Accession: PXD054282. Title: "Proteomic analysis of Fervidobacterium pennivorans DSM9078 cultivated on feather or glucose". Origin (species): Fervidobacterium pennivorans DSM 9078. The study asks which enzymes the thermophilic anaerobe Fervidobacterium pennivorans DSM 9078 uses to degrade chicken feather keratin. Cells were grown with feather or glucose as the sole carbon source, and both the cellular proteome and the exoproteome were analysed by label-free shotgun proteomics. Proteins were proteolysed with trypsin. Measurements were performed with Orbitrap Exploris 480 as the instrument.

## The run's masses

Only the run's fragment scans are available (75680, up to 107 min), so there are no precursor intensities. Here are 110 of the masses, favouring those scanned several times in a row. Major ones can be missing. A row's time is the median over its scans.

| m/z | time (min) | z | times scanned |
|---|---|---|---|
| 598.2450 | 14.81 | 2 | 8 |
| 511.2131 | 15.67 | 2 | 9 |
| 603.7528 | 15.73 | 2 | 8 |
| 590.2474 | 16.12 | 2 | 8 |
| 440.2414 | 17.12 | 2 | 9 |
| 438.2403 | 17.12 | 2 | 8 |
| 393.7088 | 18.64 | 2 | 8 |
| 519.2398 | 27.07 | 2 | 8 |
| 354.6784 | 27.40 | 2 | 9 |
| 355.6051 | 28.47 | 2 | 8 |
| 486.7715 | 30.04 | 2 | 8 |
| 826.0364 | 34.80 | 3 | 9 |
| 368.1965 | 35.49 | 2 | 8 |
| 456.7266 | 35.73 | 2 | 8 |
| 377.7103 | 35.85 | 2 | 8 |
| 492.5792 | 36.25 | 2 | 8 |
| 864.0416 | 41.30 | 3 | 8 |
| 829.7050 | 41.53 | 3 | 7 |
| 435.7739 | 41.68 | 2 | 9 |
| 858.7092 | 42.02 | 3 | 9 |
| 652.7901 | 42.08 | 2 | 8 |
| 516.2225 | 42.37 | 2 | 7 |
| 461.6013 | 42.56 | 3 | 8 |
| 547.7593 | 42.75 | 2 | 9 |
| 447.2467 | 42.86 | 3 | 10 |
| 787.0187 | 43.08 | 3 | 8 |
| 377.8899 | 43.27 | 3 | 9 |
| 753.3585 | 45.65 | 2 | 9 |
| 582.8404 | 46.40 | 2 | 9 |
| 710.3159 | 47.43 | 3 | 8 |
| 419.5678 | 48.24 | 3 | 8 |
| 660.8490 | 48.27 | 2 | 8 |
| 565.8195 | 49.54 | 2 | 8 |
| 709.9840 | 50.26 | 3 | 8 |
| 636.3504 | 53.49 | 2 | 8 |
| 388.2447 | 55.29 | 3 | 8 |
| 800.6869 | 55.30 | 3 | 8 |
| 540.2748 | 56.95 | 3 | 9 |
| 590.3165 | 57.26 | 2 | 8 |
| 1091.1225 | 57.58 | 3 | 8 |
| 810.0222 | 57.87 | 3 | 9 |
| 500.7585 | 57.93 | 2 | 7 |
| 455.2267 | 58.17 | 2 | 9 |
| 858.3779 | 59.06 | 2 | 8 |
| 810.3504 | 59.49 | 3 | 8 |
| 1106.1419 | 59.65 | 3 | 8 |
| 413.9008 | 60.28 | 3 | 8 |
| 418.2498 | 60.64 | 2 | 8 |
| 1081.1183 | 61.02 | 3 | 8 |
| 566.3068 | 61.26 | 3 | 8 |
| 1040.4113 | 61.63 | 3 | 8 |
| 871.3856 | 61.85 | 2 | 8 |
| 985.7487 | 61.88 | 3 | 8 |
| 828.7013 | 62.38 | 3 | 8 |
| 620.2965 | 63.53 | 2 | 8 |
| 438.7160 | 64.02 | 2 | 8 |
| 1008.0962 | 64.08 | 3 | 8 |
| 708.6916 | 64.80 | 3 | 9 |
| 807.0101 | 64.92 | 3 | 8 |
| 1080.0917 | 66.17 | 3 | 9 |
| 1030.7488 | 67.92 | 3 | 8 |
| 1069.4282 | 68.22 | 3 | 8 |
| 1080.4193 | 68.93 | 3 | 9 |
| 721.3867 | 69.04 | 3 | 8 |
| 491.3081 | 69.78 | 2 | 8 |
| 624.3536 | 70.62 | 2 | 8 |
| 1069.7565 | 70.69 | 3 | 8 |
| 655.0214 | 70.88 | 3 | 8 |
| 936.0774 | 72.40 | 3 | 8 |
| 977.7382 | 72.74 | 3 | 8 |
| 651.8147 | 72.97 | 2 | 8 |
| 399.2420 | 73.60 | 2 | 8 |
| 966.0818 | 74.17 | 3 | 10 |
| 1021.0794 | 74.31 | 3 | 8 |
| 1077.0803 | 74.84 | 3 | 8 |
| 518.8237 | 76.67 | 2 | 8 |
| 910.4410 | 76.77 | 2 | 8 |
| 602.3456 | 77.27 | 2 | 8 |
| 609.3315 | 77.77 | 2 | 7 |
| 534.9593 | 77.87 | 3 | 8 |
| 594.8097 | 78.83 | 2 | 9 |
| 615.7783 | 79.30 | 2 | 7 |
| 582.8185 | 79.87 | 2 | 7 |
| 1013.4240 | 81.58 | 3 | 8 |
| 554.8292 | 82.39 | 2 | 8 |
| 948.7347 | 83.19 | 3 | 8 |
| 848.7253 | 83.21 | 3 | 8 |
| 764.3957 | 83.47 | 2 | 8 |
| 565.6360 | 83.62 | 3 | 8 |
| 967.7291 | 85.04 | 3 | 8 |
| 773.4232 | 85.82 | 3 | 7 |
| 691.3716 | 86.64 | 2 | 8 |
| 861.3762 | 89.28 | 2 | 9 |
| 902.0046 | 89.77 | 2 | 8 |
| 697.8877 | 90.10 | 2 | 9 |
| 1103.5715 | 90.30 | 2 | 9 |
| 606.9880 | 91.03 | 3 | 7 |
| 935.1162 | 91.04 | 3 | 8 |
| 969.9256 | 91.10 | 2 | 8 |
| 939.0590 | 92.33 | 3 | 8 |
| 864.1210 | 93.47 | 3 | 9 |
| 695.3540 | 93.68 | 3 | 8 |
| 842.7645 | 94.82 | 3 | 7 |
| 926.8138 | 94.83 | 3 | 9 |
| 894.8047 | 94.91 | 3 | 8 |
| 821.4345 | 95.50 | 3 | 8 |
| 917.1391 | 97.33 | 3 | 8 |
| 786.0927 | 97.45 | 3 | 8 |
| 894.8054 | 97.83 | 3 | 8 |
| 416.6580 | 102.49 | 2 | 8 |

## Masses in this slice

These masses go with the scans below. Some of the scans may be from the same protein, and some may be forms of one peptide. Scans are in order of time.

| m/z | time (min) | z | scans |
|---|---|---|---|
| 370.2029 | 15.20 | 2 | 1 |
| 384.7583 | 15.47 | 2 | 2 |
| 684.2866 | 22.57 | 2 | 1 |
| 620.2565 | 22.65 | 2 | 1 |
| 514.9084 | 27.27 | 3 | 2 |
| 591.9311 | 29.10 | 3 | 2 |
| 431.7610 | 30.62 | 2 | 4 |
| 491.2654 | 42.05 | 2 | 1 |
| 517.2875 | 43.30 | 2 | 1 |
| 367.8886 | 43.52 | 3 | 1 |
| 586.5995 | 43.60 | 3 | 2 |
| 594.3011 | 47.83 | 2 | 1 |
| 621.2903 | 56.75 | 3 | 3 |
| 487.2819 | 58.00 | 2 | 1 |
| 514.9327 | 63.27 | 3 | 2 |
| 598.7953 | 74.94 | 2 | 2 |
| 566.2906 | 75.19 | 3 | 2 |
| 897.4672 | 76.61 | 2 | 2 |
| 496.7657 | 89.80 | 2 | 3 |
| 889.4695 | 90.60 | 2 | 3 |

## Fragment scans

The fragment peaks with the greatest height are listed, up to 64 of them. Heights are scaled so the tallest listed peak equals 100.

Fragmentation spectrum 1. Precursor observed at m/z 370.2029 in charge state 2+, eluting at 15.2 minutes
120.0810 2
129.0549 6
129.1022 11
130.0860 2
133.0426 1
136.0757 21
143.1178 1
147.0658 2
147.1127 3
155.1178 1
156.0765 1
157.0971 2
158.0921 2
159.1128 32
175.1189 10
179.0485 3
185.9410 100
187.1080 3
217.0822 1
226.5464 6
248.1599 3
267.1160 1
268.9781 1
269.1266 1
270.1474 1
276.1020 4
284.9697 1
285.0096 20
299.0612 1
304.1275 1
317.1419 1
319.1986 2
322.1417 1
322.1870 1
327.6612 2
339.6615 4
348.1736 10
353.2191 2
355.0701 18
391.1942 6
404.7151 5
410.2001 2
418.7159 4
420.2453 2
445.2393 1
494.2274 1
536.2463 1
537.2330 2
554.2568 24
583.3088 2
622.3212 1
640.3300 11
Top hit: VGYTATK, 99%
Fragment matches:
- 129.1022: a2
- 130.0860: y1-NH3
- 136.0757: immonium Y
- 147.1127: y1
- 157.0971: b2
- 248.1599: y2
- 319.1986: y3
- 420.2453: y4
- 583.3088: y5
- 622.3212: y6-H2O
- 640.3300: y6

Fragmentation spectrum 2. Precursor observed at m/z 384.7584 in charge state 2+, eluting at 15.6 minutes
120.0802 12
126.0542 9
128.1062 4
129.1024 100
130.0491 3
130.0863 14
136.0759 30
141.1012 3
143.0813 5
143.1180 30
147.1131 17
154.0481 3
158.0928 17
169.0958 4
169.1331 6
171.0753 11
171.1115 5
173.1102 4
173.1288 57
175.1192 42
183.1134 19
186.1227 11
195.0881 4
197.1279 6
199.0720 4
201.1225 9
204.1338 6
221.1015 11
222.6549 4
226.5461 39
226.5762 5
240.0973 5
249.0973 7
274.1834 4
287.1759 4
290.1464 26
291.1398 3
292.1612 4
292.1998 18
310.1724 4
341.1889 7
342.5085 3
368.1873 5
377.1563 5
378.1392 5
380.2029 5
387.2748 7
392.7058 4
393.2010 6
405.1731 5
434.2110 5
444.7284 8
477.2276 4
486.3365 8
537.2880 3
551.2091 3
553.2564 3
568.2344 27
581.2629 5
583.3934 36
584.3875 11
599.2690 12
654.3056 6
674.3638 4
Top hit: GKPVIVR, 95%
Fragment matches:
- 158.0928: y1-NH3
- 169.0958: b2-NH3
- 175.1192: y1
- 183.1134: b4-NH3 2+
- 186.1227: b2
- 274.1834: y2
- 292.1998: y5 2+
- 387.2748: y3
- 486.3365: y4
- 583.3934: y5

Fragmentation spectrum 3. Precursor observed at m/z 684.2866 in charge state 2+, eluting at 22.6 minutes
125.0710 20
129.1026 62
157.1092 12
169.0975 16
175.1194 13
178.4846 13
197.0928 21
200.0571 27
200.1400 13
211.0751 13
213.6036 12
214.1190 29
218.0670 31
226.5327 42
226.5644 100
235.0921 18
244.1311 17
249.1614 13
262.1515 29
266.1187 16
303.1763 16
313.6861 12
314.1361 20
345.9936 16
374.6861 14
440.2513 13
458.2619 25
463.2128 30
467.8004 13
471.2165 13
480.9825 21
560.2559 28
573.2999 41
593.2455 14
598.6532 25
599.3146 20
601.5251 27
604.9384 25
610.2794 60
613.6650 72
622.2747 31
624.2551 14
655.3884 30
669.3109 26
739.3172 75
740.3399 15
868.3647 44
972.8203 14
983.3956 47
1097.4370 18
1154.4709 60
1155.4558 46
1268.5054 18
Top hit: VNGNDEEFC[Carbamidomethyl]RQ, 99%
Fragment matches:
- 197.0928: b2-NH3
- 214.1190: b2
- 303.1763: y2
- 463.2128: y3
- 593.2455: y4-NH3
- 610.2794: y4
- 739.3172: y5
- 868.3647: y6
- 983.3956: y7
- 1097.4370: y8
- 1154.4709: y9
- 1268.5054: y10

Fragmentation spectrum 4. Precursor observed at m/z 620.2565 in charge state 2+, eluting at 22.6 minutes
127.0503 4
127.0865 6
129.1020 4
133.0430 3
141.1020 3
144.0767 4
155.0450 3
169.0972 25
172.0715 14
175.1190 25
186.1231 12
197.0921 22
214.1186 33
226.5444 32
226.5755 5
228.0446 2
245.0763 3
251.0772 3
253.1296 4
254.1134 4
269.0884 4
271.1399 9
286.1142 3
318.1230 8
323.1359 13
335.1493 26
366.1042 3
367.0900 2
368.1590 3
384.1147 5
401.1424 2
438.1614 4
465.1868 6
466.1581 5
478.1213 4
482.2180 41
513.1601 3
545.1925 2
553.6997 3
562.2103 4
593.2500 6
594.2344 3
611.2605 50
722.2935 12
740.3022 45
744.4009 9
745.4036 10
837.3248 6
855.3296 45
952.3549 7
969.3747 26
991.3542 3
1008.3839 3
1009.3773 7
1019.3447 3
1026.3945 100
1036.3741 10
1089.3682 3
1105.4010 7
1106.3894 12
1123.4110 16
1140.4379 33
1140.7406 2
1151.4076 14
Compared with scan 3, this peptide measures about 128.06 Da lighter. The peaks in common include scan 3's b2. Shifted by that mass: that scan's y2 to 175.1190 (y1 here), y3 to 335.1493 (y2 here), y4 to 482.2180 (y3 here), y5 to 611.2605 (y4 here), y6 to 740.3022 (y5 here).
Top hit: VNGNDEEFC[Carbamidomethyl]R, 99%
Fragment matches:
- 133.0430: immonium C(cam)
- 144.0767: NG-CO internal
- 172.0715: NG internal
- 175.1190: y1
- 186.1231: a2
- 197.0921: b2-NH3
- 214.1186: b2
- 245.0763: DE internal
- 253.1296: b3-H2O
- 254.1134: b3-NH3
- 271.1399: b3
- 286.1142: NGN internal
- 318.1230: y2-NH3
- 335.1493: y2
- 368.1590: b4-NH3
- 401.1424: NGND internal
- 465.1868: y3-NH3
- 482.2180: y3
- 562.2103: y9-NH3 2+
- 593.2500: y4-H2O
- 594.2344: y4-NH3
- 611.2605: y4
- 722.2935: y5-H2O
- 740.3022: y5
- 837.3248: y6-H2O
- 855.3296: y6
- 952.3549: y7-NH3
- 969.3747: y7
- 1008.3839: y8-H2O
- 1009.3773: y8-NH3
- 1026.3945: y8
- 1123.4110: y9-NH3
- 1140.4379: y9

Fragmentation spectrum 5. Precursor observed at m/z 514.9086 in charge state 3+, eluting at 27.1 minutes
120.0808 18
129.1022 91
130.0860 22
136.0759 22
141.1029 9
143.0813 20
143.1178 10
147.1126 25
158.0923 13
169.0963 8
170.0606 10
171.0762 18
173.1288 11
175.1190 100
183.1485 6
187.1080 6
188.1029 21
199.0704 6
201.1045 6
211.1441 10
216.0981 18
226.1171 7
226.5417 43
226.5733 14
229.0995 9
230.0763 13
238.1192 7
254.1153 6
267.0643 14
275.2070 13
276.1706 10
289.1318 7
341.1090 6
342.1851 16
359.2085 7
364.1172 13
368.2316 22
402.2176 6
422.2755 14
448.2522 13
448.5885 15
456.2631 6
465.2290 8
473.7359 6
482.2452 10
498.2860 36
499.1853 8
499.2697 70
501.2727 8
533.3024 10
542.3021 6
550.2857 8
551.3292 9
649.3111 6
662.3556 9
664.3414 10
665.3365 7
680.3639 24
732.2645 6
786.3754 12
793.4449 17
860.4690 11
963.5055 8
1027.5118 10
Top hit: NTDNASM[Oxidation]IEEFKK, 99%
Fragment matches:
- 120.0808: immonium F
- 129.1022: y1-H2O
- 130.0860: y1-NH3
- 147.1126: y1
- 188.1029: a2
- 199.0704: b2-NH3
- 216.0981: b2
- 275.2070: y2
- 422.2755: y3
- 533.3024: y4-H2O
- 662.3556: y5-H2O
- 680.3639: y5
- 732.2645: b7-H2O
- 793.4449: y6
- 1027.5118: y8

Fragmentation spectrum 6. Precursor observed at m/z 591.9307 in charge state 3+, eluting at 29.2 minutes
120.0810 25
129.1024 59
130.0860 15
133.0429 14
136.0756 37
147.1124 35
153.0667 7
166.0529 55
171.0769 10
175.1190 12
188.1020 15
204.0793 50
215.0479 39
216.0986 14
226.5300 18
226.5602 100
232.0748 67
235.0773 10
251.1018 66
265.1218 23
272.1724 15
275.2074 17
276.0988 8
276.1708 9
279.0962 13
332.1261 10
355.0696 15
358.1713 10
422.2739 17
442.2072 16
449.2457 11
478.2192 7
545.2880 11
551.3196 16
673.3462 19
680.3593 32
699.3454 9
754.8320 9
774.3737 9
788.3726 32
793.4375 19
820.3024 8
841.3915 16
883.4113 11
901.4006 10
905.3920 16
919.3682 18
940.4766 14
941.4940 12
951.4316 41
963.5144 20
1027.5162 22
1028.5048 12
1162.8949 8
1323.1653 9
Against scan 5, the neutral mass is about 231.07 Da heavier. The peaks in common include scan 5's y1, y2, y3, y5, y6 and y8.
Top hit: AC[Carbamidomethyl]NTDNASM[Oxidation]IEEFKK, 99%
Fragment matches:
- 120.0810: immonium F
- 129.1024: y1-H2O
- 130.0860: y1-NH3
- 133.0429: immonium C(cam)
- 147.1124: y1
- 204.0793: a2
- 232.0748: b2
- 275.2074: y2
- 422.2739: y3
- 551.3196: y4
- 680.3593: y5
- 793.4375: y6
- 940.4766: y7
- 963.5144: y8-CH4SO
- 1027.5162: y8

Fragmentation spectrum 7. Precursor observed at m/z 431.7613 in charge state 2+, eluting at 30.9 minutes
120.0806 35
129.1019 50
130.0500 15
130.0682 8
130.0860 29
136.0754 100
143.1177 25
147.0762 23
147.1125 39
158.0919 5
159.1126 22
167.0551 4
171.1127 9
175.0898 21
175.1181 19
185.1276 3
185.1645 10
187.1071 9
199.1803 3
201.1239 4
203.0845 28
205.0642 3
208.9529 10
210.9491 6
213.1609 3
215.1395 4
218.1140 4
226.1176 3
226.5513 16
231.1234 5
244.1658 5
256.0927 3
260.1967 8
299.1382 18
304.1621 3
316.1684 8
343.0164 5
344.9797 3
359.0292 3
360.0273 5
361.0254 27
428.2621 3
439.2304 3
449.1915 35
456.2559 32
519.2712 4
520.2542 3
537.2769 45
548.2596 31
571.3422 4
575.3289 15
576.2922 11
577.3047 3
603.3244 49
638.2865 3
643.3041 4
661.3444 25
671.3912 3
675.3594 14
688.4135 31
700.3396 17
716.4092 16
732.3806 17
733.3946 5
Top hit: RLGEFIK, 75%
Fragment matches:
- 120.0806: immonium F
- 129.1019: y1-H2O
- 130.0860: y1-NH3
- 147.1125: y1
- 260.1967: y2
- 428.2621: a4
- 439.2304: b4-NH3
- 456.2559: b4
- 575.3289: a5
- 603.3244: b5
- 688.4135: a6
- 716.4092: b6
Likely also present: MALVGC[Carbamidomethyl]GR (2+, m/z 432.22): y1 175.1181, b2 203.0845, b3 316.1684, y4 449.1915, y5 548.2596, y6 661.3444, y7 732.3806

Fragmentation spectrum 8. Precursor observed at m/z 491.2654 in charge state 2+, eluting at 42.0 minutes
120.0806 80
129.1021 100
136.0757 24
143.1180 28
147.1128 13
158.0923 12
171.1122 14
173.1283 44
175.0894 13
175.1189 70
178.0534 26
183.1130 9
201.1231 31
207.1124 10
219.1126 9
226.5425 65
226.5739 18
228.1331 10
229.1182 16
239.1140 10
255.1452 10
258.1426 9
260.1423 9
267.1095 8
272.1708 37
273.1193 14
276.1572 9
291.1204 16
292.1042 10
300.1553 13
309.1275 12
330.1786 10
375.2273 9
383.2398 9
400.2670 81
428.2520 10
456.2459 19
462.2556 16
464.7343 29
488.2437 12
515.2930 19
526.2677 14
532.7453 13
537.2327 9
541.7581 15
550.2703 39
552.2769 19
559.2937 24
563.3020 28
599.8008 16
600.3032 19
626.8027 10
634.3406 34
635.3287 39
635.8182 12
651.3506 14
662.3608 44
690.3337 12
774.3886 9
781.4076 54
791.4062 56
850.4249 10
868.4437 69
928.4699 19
Top hit: ISFATSVEK, 99%
Fragment matches:
- 120.0806: immonium F
- 129.1021: y1-H2O
- 147.1128: y1
- 173.1283: a2
- 183.1130: b2-H2O
- 201.1231: b2
- 258.1426: y2-H2O
- 276.1572: y2
- 330.1786: b3-H2O
- 375.2273: y3
- 462.2556: y4
- 563.3020: y5
- 634.3406: y6
- 781.4076: y7
- 850.4249: y8-H2O
- 868.4437: y8

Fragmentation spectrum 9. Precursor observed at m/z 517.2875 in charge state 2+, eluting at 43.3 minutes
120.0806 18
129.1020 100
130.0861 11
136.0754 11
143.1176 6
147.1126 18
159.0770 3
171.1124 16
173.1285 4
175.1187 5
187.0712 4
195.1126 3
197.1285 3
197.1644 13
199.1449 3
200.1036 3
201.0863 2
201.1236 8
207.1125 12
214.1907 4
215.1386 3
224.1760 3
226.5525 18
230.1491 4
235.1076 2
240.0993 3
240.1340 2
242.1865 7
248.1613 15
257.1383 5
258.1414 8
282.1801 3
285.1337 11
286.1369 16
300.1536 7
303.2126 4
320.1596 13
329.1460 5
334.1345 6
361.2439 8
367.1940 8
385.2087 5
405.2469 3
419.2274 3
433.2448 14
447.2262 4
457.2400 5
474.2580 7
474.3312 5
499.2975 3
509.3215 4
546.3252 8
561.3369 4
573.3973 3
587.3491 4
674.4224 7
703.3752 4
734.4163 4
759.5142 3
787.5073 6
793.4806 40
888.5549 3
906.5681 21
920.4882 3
Top hit: LGEFIKQQA, 90%
Fragment matches:
- 120.0806: immonium F
- 143.1176: a2
- 171.1124: b2
- 200.1036: y2-H2O
- 201.0863: y2-NH3
- 300.1536: b3
- 329.1460: y3-NH3
- 419.2274: a4
- 447.2262: b4
- 457.2400: y4-NH3
- 474.2580: y4
- 587.3491: y5
- 734.4163: y6
- 920.4882: y8
Likely also present: KIGYVLLTK (2+, m/z 517.83): y1 147.1126, b2 242.1865, y2 248.1613, y3 361.2439, b5 561.3369, y5 573.3973, b6 674.4224, b7 787.5073, y7 793.4806, b8 888.5549, y8 906.5681

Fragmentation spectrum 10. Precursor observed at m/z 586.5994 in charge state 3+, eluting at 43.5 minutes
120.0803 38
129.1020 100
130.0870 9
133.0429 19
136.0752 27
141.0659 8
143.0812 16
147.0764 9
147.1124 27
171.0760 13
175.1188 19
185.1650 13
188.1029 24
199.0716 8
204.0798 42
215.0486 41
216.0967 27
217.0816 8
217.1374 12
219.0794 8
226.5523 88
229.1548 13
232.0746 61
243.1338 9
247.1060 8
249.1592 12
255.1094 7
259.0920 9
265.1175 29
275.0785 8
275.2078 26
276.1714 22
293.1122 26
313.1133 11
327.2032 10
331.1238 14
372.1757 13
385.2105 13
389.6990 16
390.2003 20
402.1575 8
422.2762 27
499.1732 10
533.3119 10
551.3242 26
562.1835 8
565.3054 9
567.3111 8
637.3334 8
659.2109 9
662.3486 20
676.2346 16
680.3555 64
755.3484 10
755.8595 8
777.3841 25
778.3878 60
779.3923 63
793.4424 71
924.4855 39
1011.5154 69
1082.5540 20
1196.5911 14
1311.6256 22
Compared with scan 6, this peptide measures about 15.99 Da lighter. Shared peaks include that scan's b2, y1, y2, y3, y4, y5 and y6. Moved by the same mass: that scan's y7 to 924.4855, y8 to 1011.5154.
Top hit: AC[Carbamidomethyl]NTDNASMIEEFKK, 99%
Fragment matches:
- 120.0803: immonium F
- 129.1020: y1-H2O
- 130.0870: y1-NH3
- 133.0429: immonium C(cam)
- 147.1124: y1
- 188.1029: NT-CO internal
- 199.0716: TD-H2O internal
- 204.0798: a2
- 216.0967: NT internal
- 217.0816: TD internal
- 219.0794: SM internal
- 232.0746: b2
- 243.1338: IE internal
- 259.0920: EE internal
- 275.0785: C[Carbamidomethyl]N internal
- 275.2078: y2
- 276.1714: FK internal
- 313.1133: NTD-H2O internal
- 331.1238: NTD internal
- 372.1757: IEE internal
- 422.2762: y3
- 533.3119: y4-H2O
- 551.3242: y4
- 659.2109: b6-NH3
- 662.3486: y5-H2O
- 676.2346: b6
- 680.3555: y5
- 755.3484: y13-NH3 2+
- 793.4424: y6
- 924.4855: y7
- 1011.5154: y8
- 1082.5540: y9
- 1196.5911: y10
- 1311.6256: y11

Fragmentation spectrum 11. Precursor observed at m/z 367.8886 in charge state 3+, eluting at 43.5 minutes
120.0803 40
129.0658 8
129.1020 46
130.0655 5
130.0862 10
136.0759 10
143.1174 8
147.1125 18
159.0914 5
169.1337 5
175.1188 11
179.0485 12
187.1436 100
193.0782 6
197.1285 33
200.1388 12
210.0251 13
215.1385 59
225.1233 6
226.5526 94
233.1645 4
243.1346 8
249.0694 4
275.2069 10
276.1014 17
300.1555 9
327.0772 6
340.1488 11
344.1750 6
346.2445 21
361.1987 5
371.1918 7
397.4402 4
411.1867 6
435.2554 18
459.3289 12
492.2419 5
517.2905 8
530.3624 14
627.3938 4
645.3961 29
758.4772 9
Top hit: TLEIDALAKK, 99%
Fragment matches:
- 129.1020: y1-H2O
- 130.0862: y1-NH3
- 147.1125: y1
- 187.1436: a2
- 197.1285: b2-H2O
- 200.1388: AK internal
- 215.1385: b2
- 225.1233: LE-H2O internal
- 243.1346: LE internal
- 275.2069: y2
- 300.1555: IDA internal
- 346.2445: y3
- 371.1918: DALA internal
- 435.2554: y8-H2O 2+
- 459.3289: y4
- 530.3624: y5
- 645.3961: y6
- 758.4772: y7

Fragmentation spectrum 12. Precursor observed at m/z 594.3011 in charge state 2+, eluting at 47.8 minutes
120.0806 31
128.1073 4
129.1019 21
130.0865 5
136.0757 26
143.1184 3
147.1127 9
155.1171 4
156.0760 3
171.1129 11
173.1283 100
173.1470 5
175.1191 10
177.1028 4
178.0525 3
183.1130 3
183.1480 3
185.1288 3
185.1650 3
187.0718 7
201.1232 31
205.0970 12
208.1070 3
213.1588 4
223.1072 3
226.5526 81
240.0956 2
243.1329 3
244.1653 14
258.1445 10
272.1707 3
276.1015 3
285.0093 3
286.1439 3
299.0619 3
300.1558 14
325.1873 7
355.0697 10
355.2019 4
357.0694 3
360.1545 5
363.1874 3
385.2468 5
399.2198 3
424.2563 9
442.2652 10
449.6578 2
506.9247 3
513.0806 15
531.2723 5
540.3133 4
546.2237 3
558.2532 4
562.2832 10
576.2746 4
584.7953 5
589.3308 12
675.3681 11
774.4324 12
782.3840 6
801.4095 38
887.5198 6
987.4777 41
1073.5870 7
Top hit: TVGEPDFPTPK, 99%
Fragment matches:
- 120.0806: immonium F
- 129.1019: y1-H2O
- 130.0865: y1-NH3
- 147.1127: y1
- 173.1283: a2
- 183.1130: b2-H2O
- 187.0718: GE internal
- 201.1232: b2
- 244.1653: y2
- 258.1445: b3
- 360.1545: PDF internal
- 424.2563: y4-H2O
- 442.2652: y4
- 558.2532: PDFPT internal
- 589.3308: y5
- 801.4095: y7
- 987.4777: y9

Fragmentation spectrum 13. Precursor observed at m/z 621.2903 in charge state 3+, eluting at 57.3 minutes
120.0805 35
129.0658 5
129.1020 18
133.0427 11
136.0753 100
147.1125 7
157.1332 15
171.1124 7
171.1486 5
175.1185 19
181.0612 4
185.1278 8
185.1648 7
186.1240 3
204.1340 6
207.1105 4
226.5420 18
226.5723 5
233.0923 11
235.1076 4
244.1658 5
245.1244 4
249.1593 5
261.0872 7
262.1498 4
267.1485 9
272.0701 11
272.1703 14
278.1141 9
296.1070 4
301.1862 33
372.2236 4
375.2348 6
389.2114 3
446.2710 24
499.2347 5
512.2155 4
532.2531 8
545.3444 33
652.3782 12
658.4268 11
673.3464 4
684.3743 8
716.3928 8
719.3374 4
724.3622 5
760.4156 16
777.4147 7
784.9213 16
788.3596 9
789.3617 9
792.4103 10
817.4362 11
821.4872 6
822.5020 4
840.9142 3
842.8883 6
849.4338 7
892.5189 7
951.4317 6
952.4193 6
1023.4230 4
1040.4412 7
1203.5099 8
Top hit: not identified
A peptide near this m/z would explain some peaks: YNTDM[Oxidation]RTAAYIVAISR (3+, m/z 620.98): y1 175.1185, y2 262.1498, b2 278.1141, y3 375.2348, y4 446.2710, y5 545.3444, y6 658.4268, y7 821.4872, y8 892.5189, b9 1040.4412, b10 1203.5099

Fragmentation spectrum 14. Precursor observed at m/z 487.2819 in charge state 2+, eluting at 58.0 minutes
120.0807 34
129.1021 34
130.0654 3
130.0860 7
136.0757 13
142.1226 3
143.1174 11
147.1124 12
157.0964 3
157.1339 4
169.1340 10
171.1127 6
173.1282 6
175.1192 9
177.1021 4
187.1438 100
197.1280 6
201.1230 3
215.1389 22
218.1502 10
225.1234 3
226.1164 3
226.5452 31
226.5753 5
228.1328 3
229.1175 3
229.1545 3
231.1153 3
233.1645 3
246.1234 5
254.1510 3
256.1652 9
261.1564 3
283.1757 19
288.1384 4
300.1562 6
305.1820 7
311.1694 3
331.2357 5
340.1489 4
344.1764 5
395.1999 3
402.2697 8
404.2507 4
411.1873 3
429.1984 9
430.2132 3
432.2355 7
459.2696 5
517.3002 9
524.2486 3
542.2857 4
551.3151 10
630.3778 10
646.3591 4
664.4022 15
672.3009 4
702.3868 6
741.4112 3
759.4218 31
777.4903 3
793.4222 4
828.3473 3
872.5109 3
Compared with scan 11, this peptide measures about 128.09 Da lighter. Shared peaks include that scan's b2 and y1. Shifted by that mass: that scan's y3 to 218.1502 (y2 here), y4 to 331.2357 (y3 here), y5 to 402.2697 (y4 here), y6 to 517.3002 (y5 here), y7 to 630.3778 (y6 here).
Top hit: TLEIDALAK, 99%
Fragment matches:
- 129.1021: y1-H2O
- 130.0860: y1-NH3
- 147.1124: y1
- 187.1438: a2
- 197.1280: b2-H2O
- 201.1230: y2-NH3
- 215.1389: b2
- 218.1502: y2
- 229.1175: ID internal
- 256.1652: ALA internal
- 300.1562: IDA internal
- 331.2357: y3
- 344.1764: b3
- 402.2697: y4
- 429.1984: EIDA internal
- 517.3002: y5
- 630.3778: y6
- 741.4112: y7-H2O
- 759.4218: y7
- 872.5109: y8

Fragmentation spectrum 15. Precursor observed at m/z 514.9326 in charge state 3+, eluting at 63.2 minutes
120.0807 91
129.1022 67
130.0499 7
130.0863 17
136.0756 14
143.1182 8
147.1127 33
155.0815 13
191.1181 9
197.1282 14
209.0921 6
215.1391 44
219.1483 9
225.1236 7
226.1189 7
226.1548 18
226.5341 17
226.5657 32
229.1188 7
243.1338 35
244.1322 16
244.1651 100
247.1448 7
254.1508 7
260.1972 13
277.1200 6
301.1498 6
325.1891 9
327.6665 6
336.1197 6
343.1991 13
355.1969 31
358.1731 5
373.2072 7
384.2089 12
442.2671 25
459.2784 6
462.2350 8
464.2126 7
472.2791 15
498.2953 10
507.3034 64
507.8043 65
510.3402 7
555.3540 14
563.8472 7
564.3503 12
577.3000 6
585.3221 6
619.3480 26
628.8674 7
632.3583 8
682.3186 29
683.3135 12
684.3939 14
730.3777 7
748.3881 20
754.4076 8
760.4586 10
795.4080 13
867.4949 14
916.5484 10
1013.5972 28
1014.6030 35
Top hit: FAKDYGLEFVEPK, 99%
Fragment matches:
- 120.0807: immonium F
- 129.1022: y1-H2O
- 130.0863: y1-NH3
- 136.0756: immonium Y
- 147.1127: y1
- 191.1181: a2
- 226.1548: y2-H2O
- 244.1651: y2
- 336.1197: DYG internal
- 355.1969: y3-H2O
- 373.2072: y3
- 462.2350: b4
- 464.2126: KDYG internal
- 472.2791: y4
- 619.3480: y5
- 682.3186: b6
- 730.3777: y6-H2O
- 748.3881: y6
- 795.4080: b7

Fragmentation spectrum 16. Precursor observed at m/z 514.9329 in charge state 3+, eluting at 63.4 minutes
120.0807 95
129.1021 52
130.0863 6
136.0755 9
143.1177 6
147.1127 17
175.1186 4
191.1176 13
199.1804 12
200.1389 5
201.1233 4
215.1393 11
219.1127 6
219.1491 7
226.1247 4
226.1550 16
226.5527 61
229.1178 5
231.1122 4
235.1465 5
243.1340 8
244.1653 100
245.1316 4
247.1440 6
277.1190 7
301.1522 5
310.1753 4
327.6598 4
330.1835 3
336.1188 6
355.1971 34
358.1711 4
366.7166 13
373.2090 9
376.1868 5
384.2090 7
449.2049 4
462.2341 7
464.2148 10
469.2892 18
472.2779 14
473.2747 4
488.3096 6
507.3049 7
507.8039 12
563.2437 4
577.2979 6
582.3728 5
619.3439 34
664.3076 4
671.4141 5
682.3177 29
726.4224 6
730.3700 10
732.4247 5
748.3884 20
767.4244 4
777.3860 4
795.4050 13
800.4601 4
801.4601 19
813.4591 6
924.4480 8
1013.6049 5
The same precursor as scan 15 and at about the same time. The peaks in common include scan 15's b6, b7, y1, y2, y3, y4, y5 and y6.
Top hit: FAKDYGLEFVEPK, 99%
Fragment matches:
- 120.0807: immonium F
- 129.1021: y1-H2O
- 130.0863: y1-NH3
- 136.0755: immonium Y
- 147.1127: y1
- 191.1176: a2
- 200.1389: AK internal
- 201.1233: VE-CO internal
- 215.1393: LE-CO internal
- 219.1127: b2
- 219.1491: FV-CO internal
- 226.1550: y2-H2O
- 229.1178: VE internal
- 243.1340: LE internal
- 244.1653: y2
- 247.1440: FV internal
- 277.1190: EF internal
- 310.1753: y5 2+
- 330.1835: b3-NH3
- 336.1188: DYG internal
- 355.1971: y3-H2O
- 373.2090: y3
- 376.1868: EFV internal
- 449.2049: DYGL internal
- 462.2341: b4
- 464.2148: KDYG internal
- 472.2779: y4
- 619.3439: y5
- 664.3076: b6-H2O
- 682.3177: b6
- 730.3700: y6-H2O
- 748.3884: y6
- 777.3860: b7-H2O
- 795.4050: b7
- 924.4480: b8

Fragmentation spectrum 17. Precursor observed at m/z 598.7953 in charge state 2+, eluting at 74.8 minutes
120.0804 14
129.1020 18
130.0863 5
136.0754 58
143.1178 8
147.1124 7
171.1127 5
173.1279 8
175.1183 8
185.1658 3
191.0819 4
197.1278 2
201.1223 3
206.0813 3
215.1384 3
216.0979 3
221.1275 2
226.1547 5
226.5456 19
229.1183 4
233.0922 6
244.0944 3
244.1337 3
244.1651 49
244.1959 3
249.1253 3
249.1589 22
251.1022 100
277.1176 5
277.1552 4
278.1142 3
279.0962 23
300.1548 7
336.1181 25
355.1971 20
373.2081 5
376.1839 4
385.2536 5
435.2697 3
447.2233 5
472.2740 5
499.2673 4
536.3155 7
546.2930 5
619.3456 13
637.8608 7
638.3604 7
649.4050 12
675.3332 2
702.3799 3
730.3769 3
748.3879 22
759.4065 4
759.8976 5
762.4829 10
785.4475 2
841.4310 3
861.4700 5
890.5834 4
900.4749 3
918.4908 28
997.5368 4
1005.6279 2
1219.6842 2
Relative to scan 15, the neutral mass is about 346.20 Da lighter. Recurring here: scan 15's y1, y2, y3, y4, y5 and y6. Moved by the same mass: scan 15's b6 to 336.1181 (b3 here).
Top hit: DYGLEFVEPK, 99%
Fragment matches:
- 120.0804: immonium F
- 129.1020: y1-H2O
- 130.0863: y1-NH3
- 136.0754: immonium Y
- 143.1178: GL-CO internal
- 147.1124: y1
- 171.1127: GL internal
- 201.1223: VE-CO internal
- 226.1547: y2-H2O
- 229.1183: VE internal
- 244.1651: y2
- 251.1022: a2
- 277.1176: EF internal
- 279.0962: b2
- 300.1548: GLE internal
- 336.1181: b3
- 355.1971: y3-H2O
- 373.2081: y3
- 376.1839: EFV internal
- 447.2233: GLEF internal
- 472.2740: y4
- 619.3456: y5
- 730.3769: y6-H2O
- 748.3879: y6
- 861.4700: y7
- 900.4749: y8-H2O
- 918.4908: y8

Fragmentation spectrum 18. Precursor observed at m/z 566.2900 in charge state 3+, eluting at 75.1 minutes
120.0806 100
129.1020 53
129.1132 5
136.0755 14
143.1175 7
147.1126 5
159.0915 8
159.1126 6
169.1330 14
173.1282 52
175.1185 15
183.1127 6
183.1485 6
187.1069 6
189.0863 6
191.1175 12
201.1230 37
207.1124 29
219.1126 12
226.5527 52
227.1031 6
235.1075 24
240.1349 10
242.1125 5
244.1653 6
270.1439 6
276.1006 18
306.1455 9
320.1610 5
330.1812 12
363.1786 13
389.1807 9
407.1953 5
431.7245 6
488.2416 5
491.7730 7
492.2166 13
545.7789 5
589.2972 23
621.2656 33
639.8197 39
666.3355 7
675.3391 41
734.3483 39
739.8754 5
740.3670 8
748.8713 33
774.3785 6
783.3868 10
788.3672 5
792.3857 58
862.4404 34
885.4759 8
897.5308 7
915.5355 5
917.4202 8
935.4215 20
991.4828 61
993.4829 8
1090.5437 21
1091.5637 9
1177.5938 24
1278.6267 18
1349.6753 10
Compared with scan 8, the neutral mass is about 715.33 Da heavier. Recurring here: that scan's b2. Moved by the same mass: scan 8's y1 to 862.4404 (y7 here), y2 to 991.4828 (y8 here), y3 to 1090.5437 (y9 here), y4 to 1177.5938 (y10 here), y5 to 1278.6267 (y11 here).
Top hit: ISFATSVEKIEEGMR, 99%
Fragment matches:
- 120.0806: immonium F
- 129.1132: immonium R
- 159.1126: SV-CO internal
- 173.1282: a2
- 175.1185: y1
- 183.1127: b2-H2O
- 187.1069: SV internal
- 189.0863: TS internal
- 191.1175: FA-CO internal
- 201.1230: b2
- 207.1124: SF-CO internal
- 219.1126: FA internal
- 235.1075: SF internal
- 306.1455: SFA internal
- 320.1610: FAT internal
- 330.1812: b3-H2O
- 363.1786: y3
- 431.7245: y7 2+
- 492.2166: y4
- 545.7789: y9 2+
- 589.2972: y10 2+
- 621.2656: y5
- 639.8197: y11 2+
- 666.3355: y12-H2O 2+
- 675.3391: y12 2+
- 734.3483: y6
- 739.8754: y13-H2O 2+
- 740.3670: y13-NH3 2+
- 748.8713: y13 2+
- 783.3868: y14-H2O 2+
- 792.3857: y14 2+
- 862.4404: y7
- 991.4828: y8
- 1090.5437: y9
- 1177.5938: y10
- 1278.6267: y11
- 1349.6753: y12

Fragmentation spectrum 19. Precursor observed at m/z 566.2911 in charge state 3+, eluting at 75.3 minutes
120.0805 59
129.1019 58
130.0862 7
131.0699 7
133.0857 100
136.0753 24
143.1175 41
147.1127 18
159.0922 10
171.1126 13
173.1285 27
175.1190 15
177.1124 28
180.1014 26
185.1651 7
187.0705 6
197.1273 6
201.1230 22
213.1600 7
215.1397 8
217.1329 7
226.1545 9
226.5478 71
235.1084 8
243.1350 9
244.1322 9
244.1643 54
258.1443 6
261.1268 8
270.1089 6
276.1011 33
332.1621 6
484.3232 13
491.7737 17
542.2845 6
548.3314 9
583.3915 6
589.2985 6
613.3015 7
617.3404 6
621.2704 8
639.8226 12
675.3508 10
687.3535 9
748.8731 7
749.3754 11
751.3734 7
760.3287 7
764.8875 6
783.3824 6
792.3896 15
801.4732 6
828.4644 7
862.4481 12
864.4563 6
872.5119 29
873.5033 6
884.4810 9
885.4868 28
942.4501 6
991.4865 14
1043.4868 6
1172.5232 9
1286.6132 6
The same precursor as scan 18 and at about the same time. The peaks in common include that scan's y5, y7, y8, y10 2+, y11 2+, y12 2+, y13 2+ and y14 2+.
Top hit: ISFATSVEKIEEGMR, 99%
Fragment matches:
- 120.0805: immonium F
- 173.1285: a2
- 175.1190: y1
- 201.1230: b2
- 589.2985: y10 2+
- 621.2704: y5
- 639.8226: y11 2+
- 675.3508: y12 2+
- 687.3535: b13-H2O 2+
- 748.8731: y13 2+
- 749.3754: y13 2+ isotope
- 783.3824: y14-H2O 2+
- 792.3896: y14 2+
- 862.4481: y7
- 991.4865: y8

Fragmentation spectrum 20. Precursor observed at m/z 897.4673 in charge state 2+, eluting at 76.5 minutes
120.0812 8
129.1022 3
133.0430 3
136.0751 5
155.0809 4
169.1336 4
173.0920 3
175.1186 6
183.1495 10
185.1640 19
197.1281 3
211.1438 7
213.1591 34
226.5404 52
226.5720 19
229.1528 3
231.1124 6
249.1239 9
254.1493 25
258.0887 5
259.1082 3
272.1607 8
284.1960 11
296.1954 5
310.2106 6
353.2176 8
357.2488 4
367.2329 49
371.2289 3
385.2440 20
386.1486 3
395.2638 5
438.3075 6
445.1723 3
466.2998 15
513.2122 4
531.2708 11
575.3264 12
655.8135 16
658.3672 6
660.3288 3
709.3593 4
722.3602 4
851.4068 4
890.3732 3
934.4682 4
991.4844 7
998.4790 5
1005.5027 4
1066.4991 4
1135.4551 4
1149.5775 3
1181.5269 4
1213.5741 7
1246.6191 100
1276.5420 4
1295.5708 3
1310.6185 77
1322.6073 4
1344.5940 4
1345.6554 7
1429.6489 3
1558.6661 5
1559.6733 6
Top hit: LVATVPGSAFEM[Oxidation]PGFVR, 99%
Fragment matches:
- 120.0812: immonium F
- 155.0809: PG internal
- 169.1336: VP-CO internal
- 173.0920: AT internal
- 175.1186: y1
- 185.1640: a2
- 197.1281: VP internal
- 213.1591: b2
- 254.1493: VPG internal
- 272.1607: VAT internal
- 284.1960: b3
- 357.2488: a4
- 367.2329: b4-H2O
- 371.2289: VATV internal
- 385.2440: b4
- 466.2998: b5-H2O
- 575.3264: y5
- 655.8135: y12 2+
- 658.3672: y6-CH4SO
- 722.3602: y6
- 851.4068: y7
- 998.4790: y8
- 1213.5741: y11
- 1246.6191: y12-CH4SO
- 1310.6185: y12

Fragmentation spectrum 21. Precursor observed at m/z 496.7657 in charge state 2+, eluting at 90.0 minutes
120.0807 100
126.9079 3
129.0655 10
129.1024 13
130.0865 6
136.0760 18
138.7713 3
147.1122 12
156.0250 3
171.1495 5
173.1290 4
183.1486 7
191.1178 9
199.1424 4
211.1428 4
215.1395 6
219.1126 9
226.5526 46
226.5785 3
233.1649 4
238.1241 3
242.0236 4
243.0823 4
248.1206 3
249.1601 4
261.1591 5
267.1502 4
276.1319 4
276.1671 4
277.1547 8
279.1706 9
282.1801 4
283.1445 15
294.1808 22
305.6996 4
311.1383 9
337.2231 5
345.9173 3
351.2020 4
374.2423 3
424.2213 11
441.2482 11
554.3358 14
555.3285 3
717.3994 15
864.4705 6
Top hit: GAFYLFFK, 99%
Fragment matches:
- 120.0807: immonium F
- 129.0655: b2
- 129.1024: y1-H2O
- 130.0865: y1-NH3
- 136.0760: immonium Y
- 147.1122: y1
- 191.1178: AF-CO internal
- 219.1126: AF internal
- 233.1649: LF-CO internal
- 261.1591: LF internal
- 276.1319: b3
- 277.1547: y2-NH3
- 283.1445: FY-CO internal
- 294.1808: y2
- 311.1383: FY internal
- 424.2213: y3-NH3
- 441.2482: y3
- 554.3358: y4
- 717.3994: y5
- 864.4705: y6

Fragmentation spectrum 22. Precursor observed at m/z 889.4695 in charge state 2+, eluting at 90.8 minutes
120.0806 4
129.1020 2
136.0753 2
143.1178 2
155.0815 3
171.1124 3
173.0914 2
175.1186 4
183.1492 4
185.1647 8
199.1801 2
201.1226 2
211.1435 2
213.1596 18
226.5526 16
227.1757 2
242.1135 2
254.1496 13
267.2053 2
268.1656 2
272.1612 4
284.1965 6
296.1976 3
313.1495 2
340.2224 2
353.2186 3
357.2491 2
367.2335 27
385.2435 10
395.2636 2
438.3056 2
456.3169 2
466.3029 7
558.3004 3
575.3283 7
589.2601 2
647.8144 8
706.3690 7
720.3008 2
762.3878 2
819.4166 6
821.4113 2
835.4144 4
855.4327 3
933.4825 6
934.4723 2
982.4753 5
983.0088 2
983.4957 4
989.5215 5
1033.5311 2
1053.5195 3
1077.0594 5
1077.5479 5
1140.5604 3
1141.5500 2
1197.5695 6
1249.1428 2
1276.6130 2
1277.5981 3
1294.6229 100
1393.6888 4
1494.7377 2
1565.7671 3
Compared with scan 20, this peptide measures about 16.00 Da lighter. The peaks in common include scan 20's b2, b3, b4, y1 and y5. Shifted by that mass: that scan's y6 to 706.3690, y7 to 835.4144, y8 to 982.4753, y11 to 1197.5695, y12 to 1294.6229.
Top hit: LVATVPGSAFEMPGFVR, 99%
Fragment matches:
- 120.0806: immonium F
- 143.1178: VA-CO internal
- 155.0815: PG internal
- 171.1124: VA internal
- 173.0914: AT internal
- 175.1186: y1
- 185.1647: a2
- 201.1226: TV internal
- 213.1596: b2
- 242.1135: PGS internal
- 254.1496: VPG internal
- 272.1612: VAT internal
- 284.1965: b3
- 313.1495: PGSA internal
- 357.2491: a4
- 367.2335: b4-H2O
- 385.2435: b4
- 466.3029: b5-H2O
- 558.3004: y5-NH3
- 575.3283: y5
- 589.2601: PGSAFE internal
- 647.8144: y12 2+
- 706.3690: y6
- 835.4144: y7
- 982.4753: y8
- 1053.5195: y9
- 1197.5695: y11
- 1276.6130: y12-H2O
- 1277.5981: y12-NH3
- 1294.6229: y12
- 1393.6888: y13
- 1494.7377: y14
- 1565.7671: y15

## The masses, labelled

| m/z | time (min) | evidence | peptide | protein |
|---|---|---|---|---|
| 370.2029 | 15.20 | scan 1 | VGYTATK | Aspartate/tyrosine/aromatic aminotransferase (H9UCE5) |
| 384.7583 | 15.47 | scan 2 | GKPVIVR | Aspartate/tyrosine/aromatic aminotransferase (H9UCE5) |
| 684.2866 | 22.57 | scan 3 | VNGNDEEFC[Carbamidomethyl]RQ | Aspartate/tyrosine/aromatic aminotransferase (H9UCE5) |
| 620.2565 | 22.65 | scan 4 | VNGNDEEFC[Carbamidomethyl]R | Aspartate/tyrosine/aromatic aminotransferase (H9UCE5) |
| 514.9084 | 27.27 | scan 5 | NTDNASM[Oxidation]IEEFKK | Aspartate/tyrosine/aromatic aminotransferase (H9UCE5) |
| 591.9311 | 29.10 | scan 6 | AC[Carbamidomethyl]NTDNASM[Oxidation]IEEFKK | Aspartate/tyrosine/aromatic aminotransferase (H9UCE5) |
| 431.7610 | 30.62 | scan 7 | RLGEFIK (uncertain) | Aspartate/tyrosine/aromatic aminotransferase (H9UCE5), if the peptide is right |
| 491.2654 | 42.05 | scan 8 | ISFATSVEK | Aspartate/tyrosine/aromatic aminotransferase (H9UCE5) |
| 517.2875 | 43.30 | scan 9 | LGEFIKQQA | Aspartate/tyrosine/aromatic aminotransferase (H9UCE5) |
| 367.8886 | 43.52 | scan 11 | TLEIDALAKK | Aspartate/tyrosine/aromatic aminotransferase (H9UCE5) |
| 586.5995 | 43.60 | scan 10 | AC[Carbamidomethyl]NTDNASMIEEFKK | Aspartate/tyrosine/aromatic aminotransferase (H9UCE5) |
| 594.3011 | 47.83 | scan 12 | TVGEPDFPTPK | Aspartate/tyrosine/aromatic aminotransferase (H9UCE5) |
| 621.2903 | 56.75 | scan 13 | unknown | - |
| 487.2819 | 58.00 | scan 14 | TLEIDALAK | Aspartate/tyrosine/aromatic aminotransferase (H9UCE5) |
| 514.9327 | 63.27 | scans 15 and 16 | FAKDYGLEFVEPK | Aspartate/tyrosine/aromatic aminotransferase (H9UCE5) |
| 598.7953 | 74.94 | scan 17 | DYGLEFVEPK | Aspartate/tyrosine/aromatic aminotransferase (H9UCE5) |
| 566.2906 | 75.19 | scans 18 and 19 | ISFATSVEKIEEGMR | Aspartate/tyrosine/aromatic aminotransferase (H9UCE5) |
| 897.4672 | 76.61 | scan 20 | LVATVPGSAFEM[Oxidation]PGFVR | Aspartate/tyrosine/aromatic aminotransferase (H9UCE5) |
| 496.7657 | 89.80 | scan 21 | GAFYLFFK | Aspartate/tyrosine/aromatic aminotransferase (H9UCE5) |
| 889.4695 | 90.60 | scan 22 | LVATVPGSAFEMPGFVR | Aspartate/tyrosine/aromatic aminotransferase (H9UCE5) |

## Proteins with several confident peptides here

- Scans 1, 2, 3, 4, 5, 6, 8, 9, 10, 11, 12, 14, 15, 16, 17, 18, 19, 20, 21 and 22: 16 peptides of Aspartate/tyrosine/aromatic aminotransferase (Ferpe_1083, H9UCE5). These scans cover residues 12-21, 33-43, 133-139, 240-246, 276-290, 298-329, 335-366 and 368-376 of its 376 residues. Scan 7 may belong here too.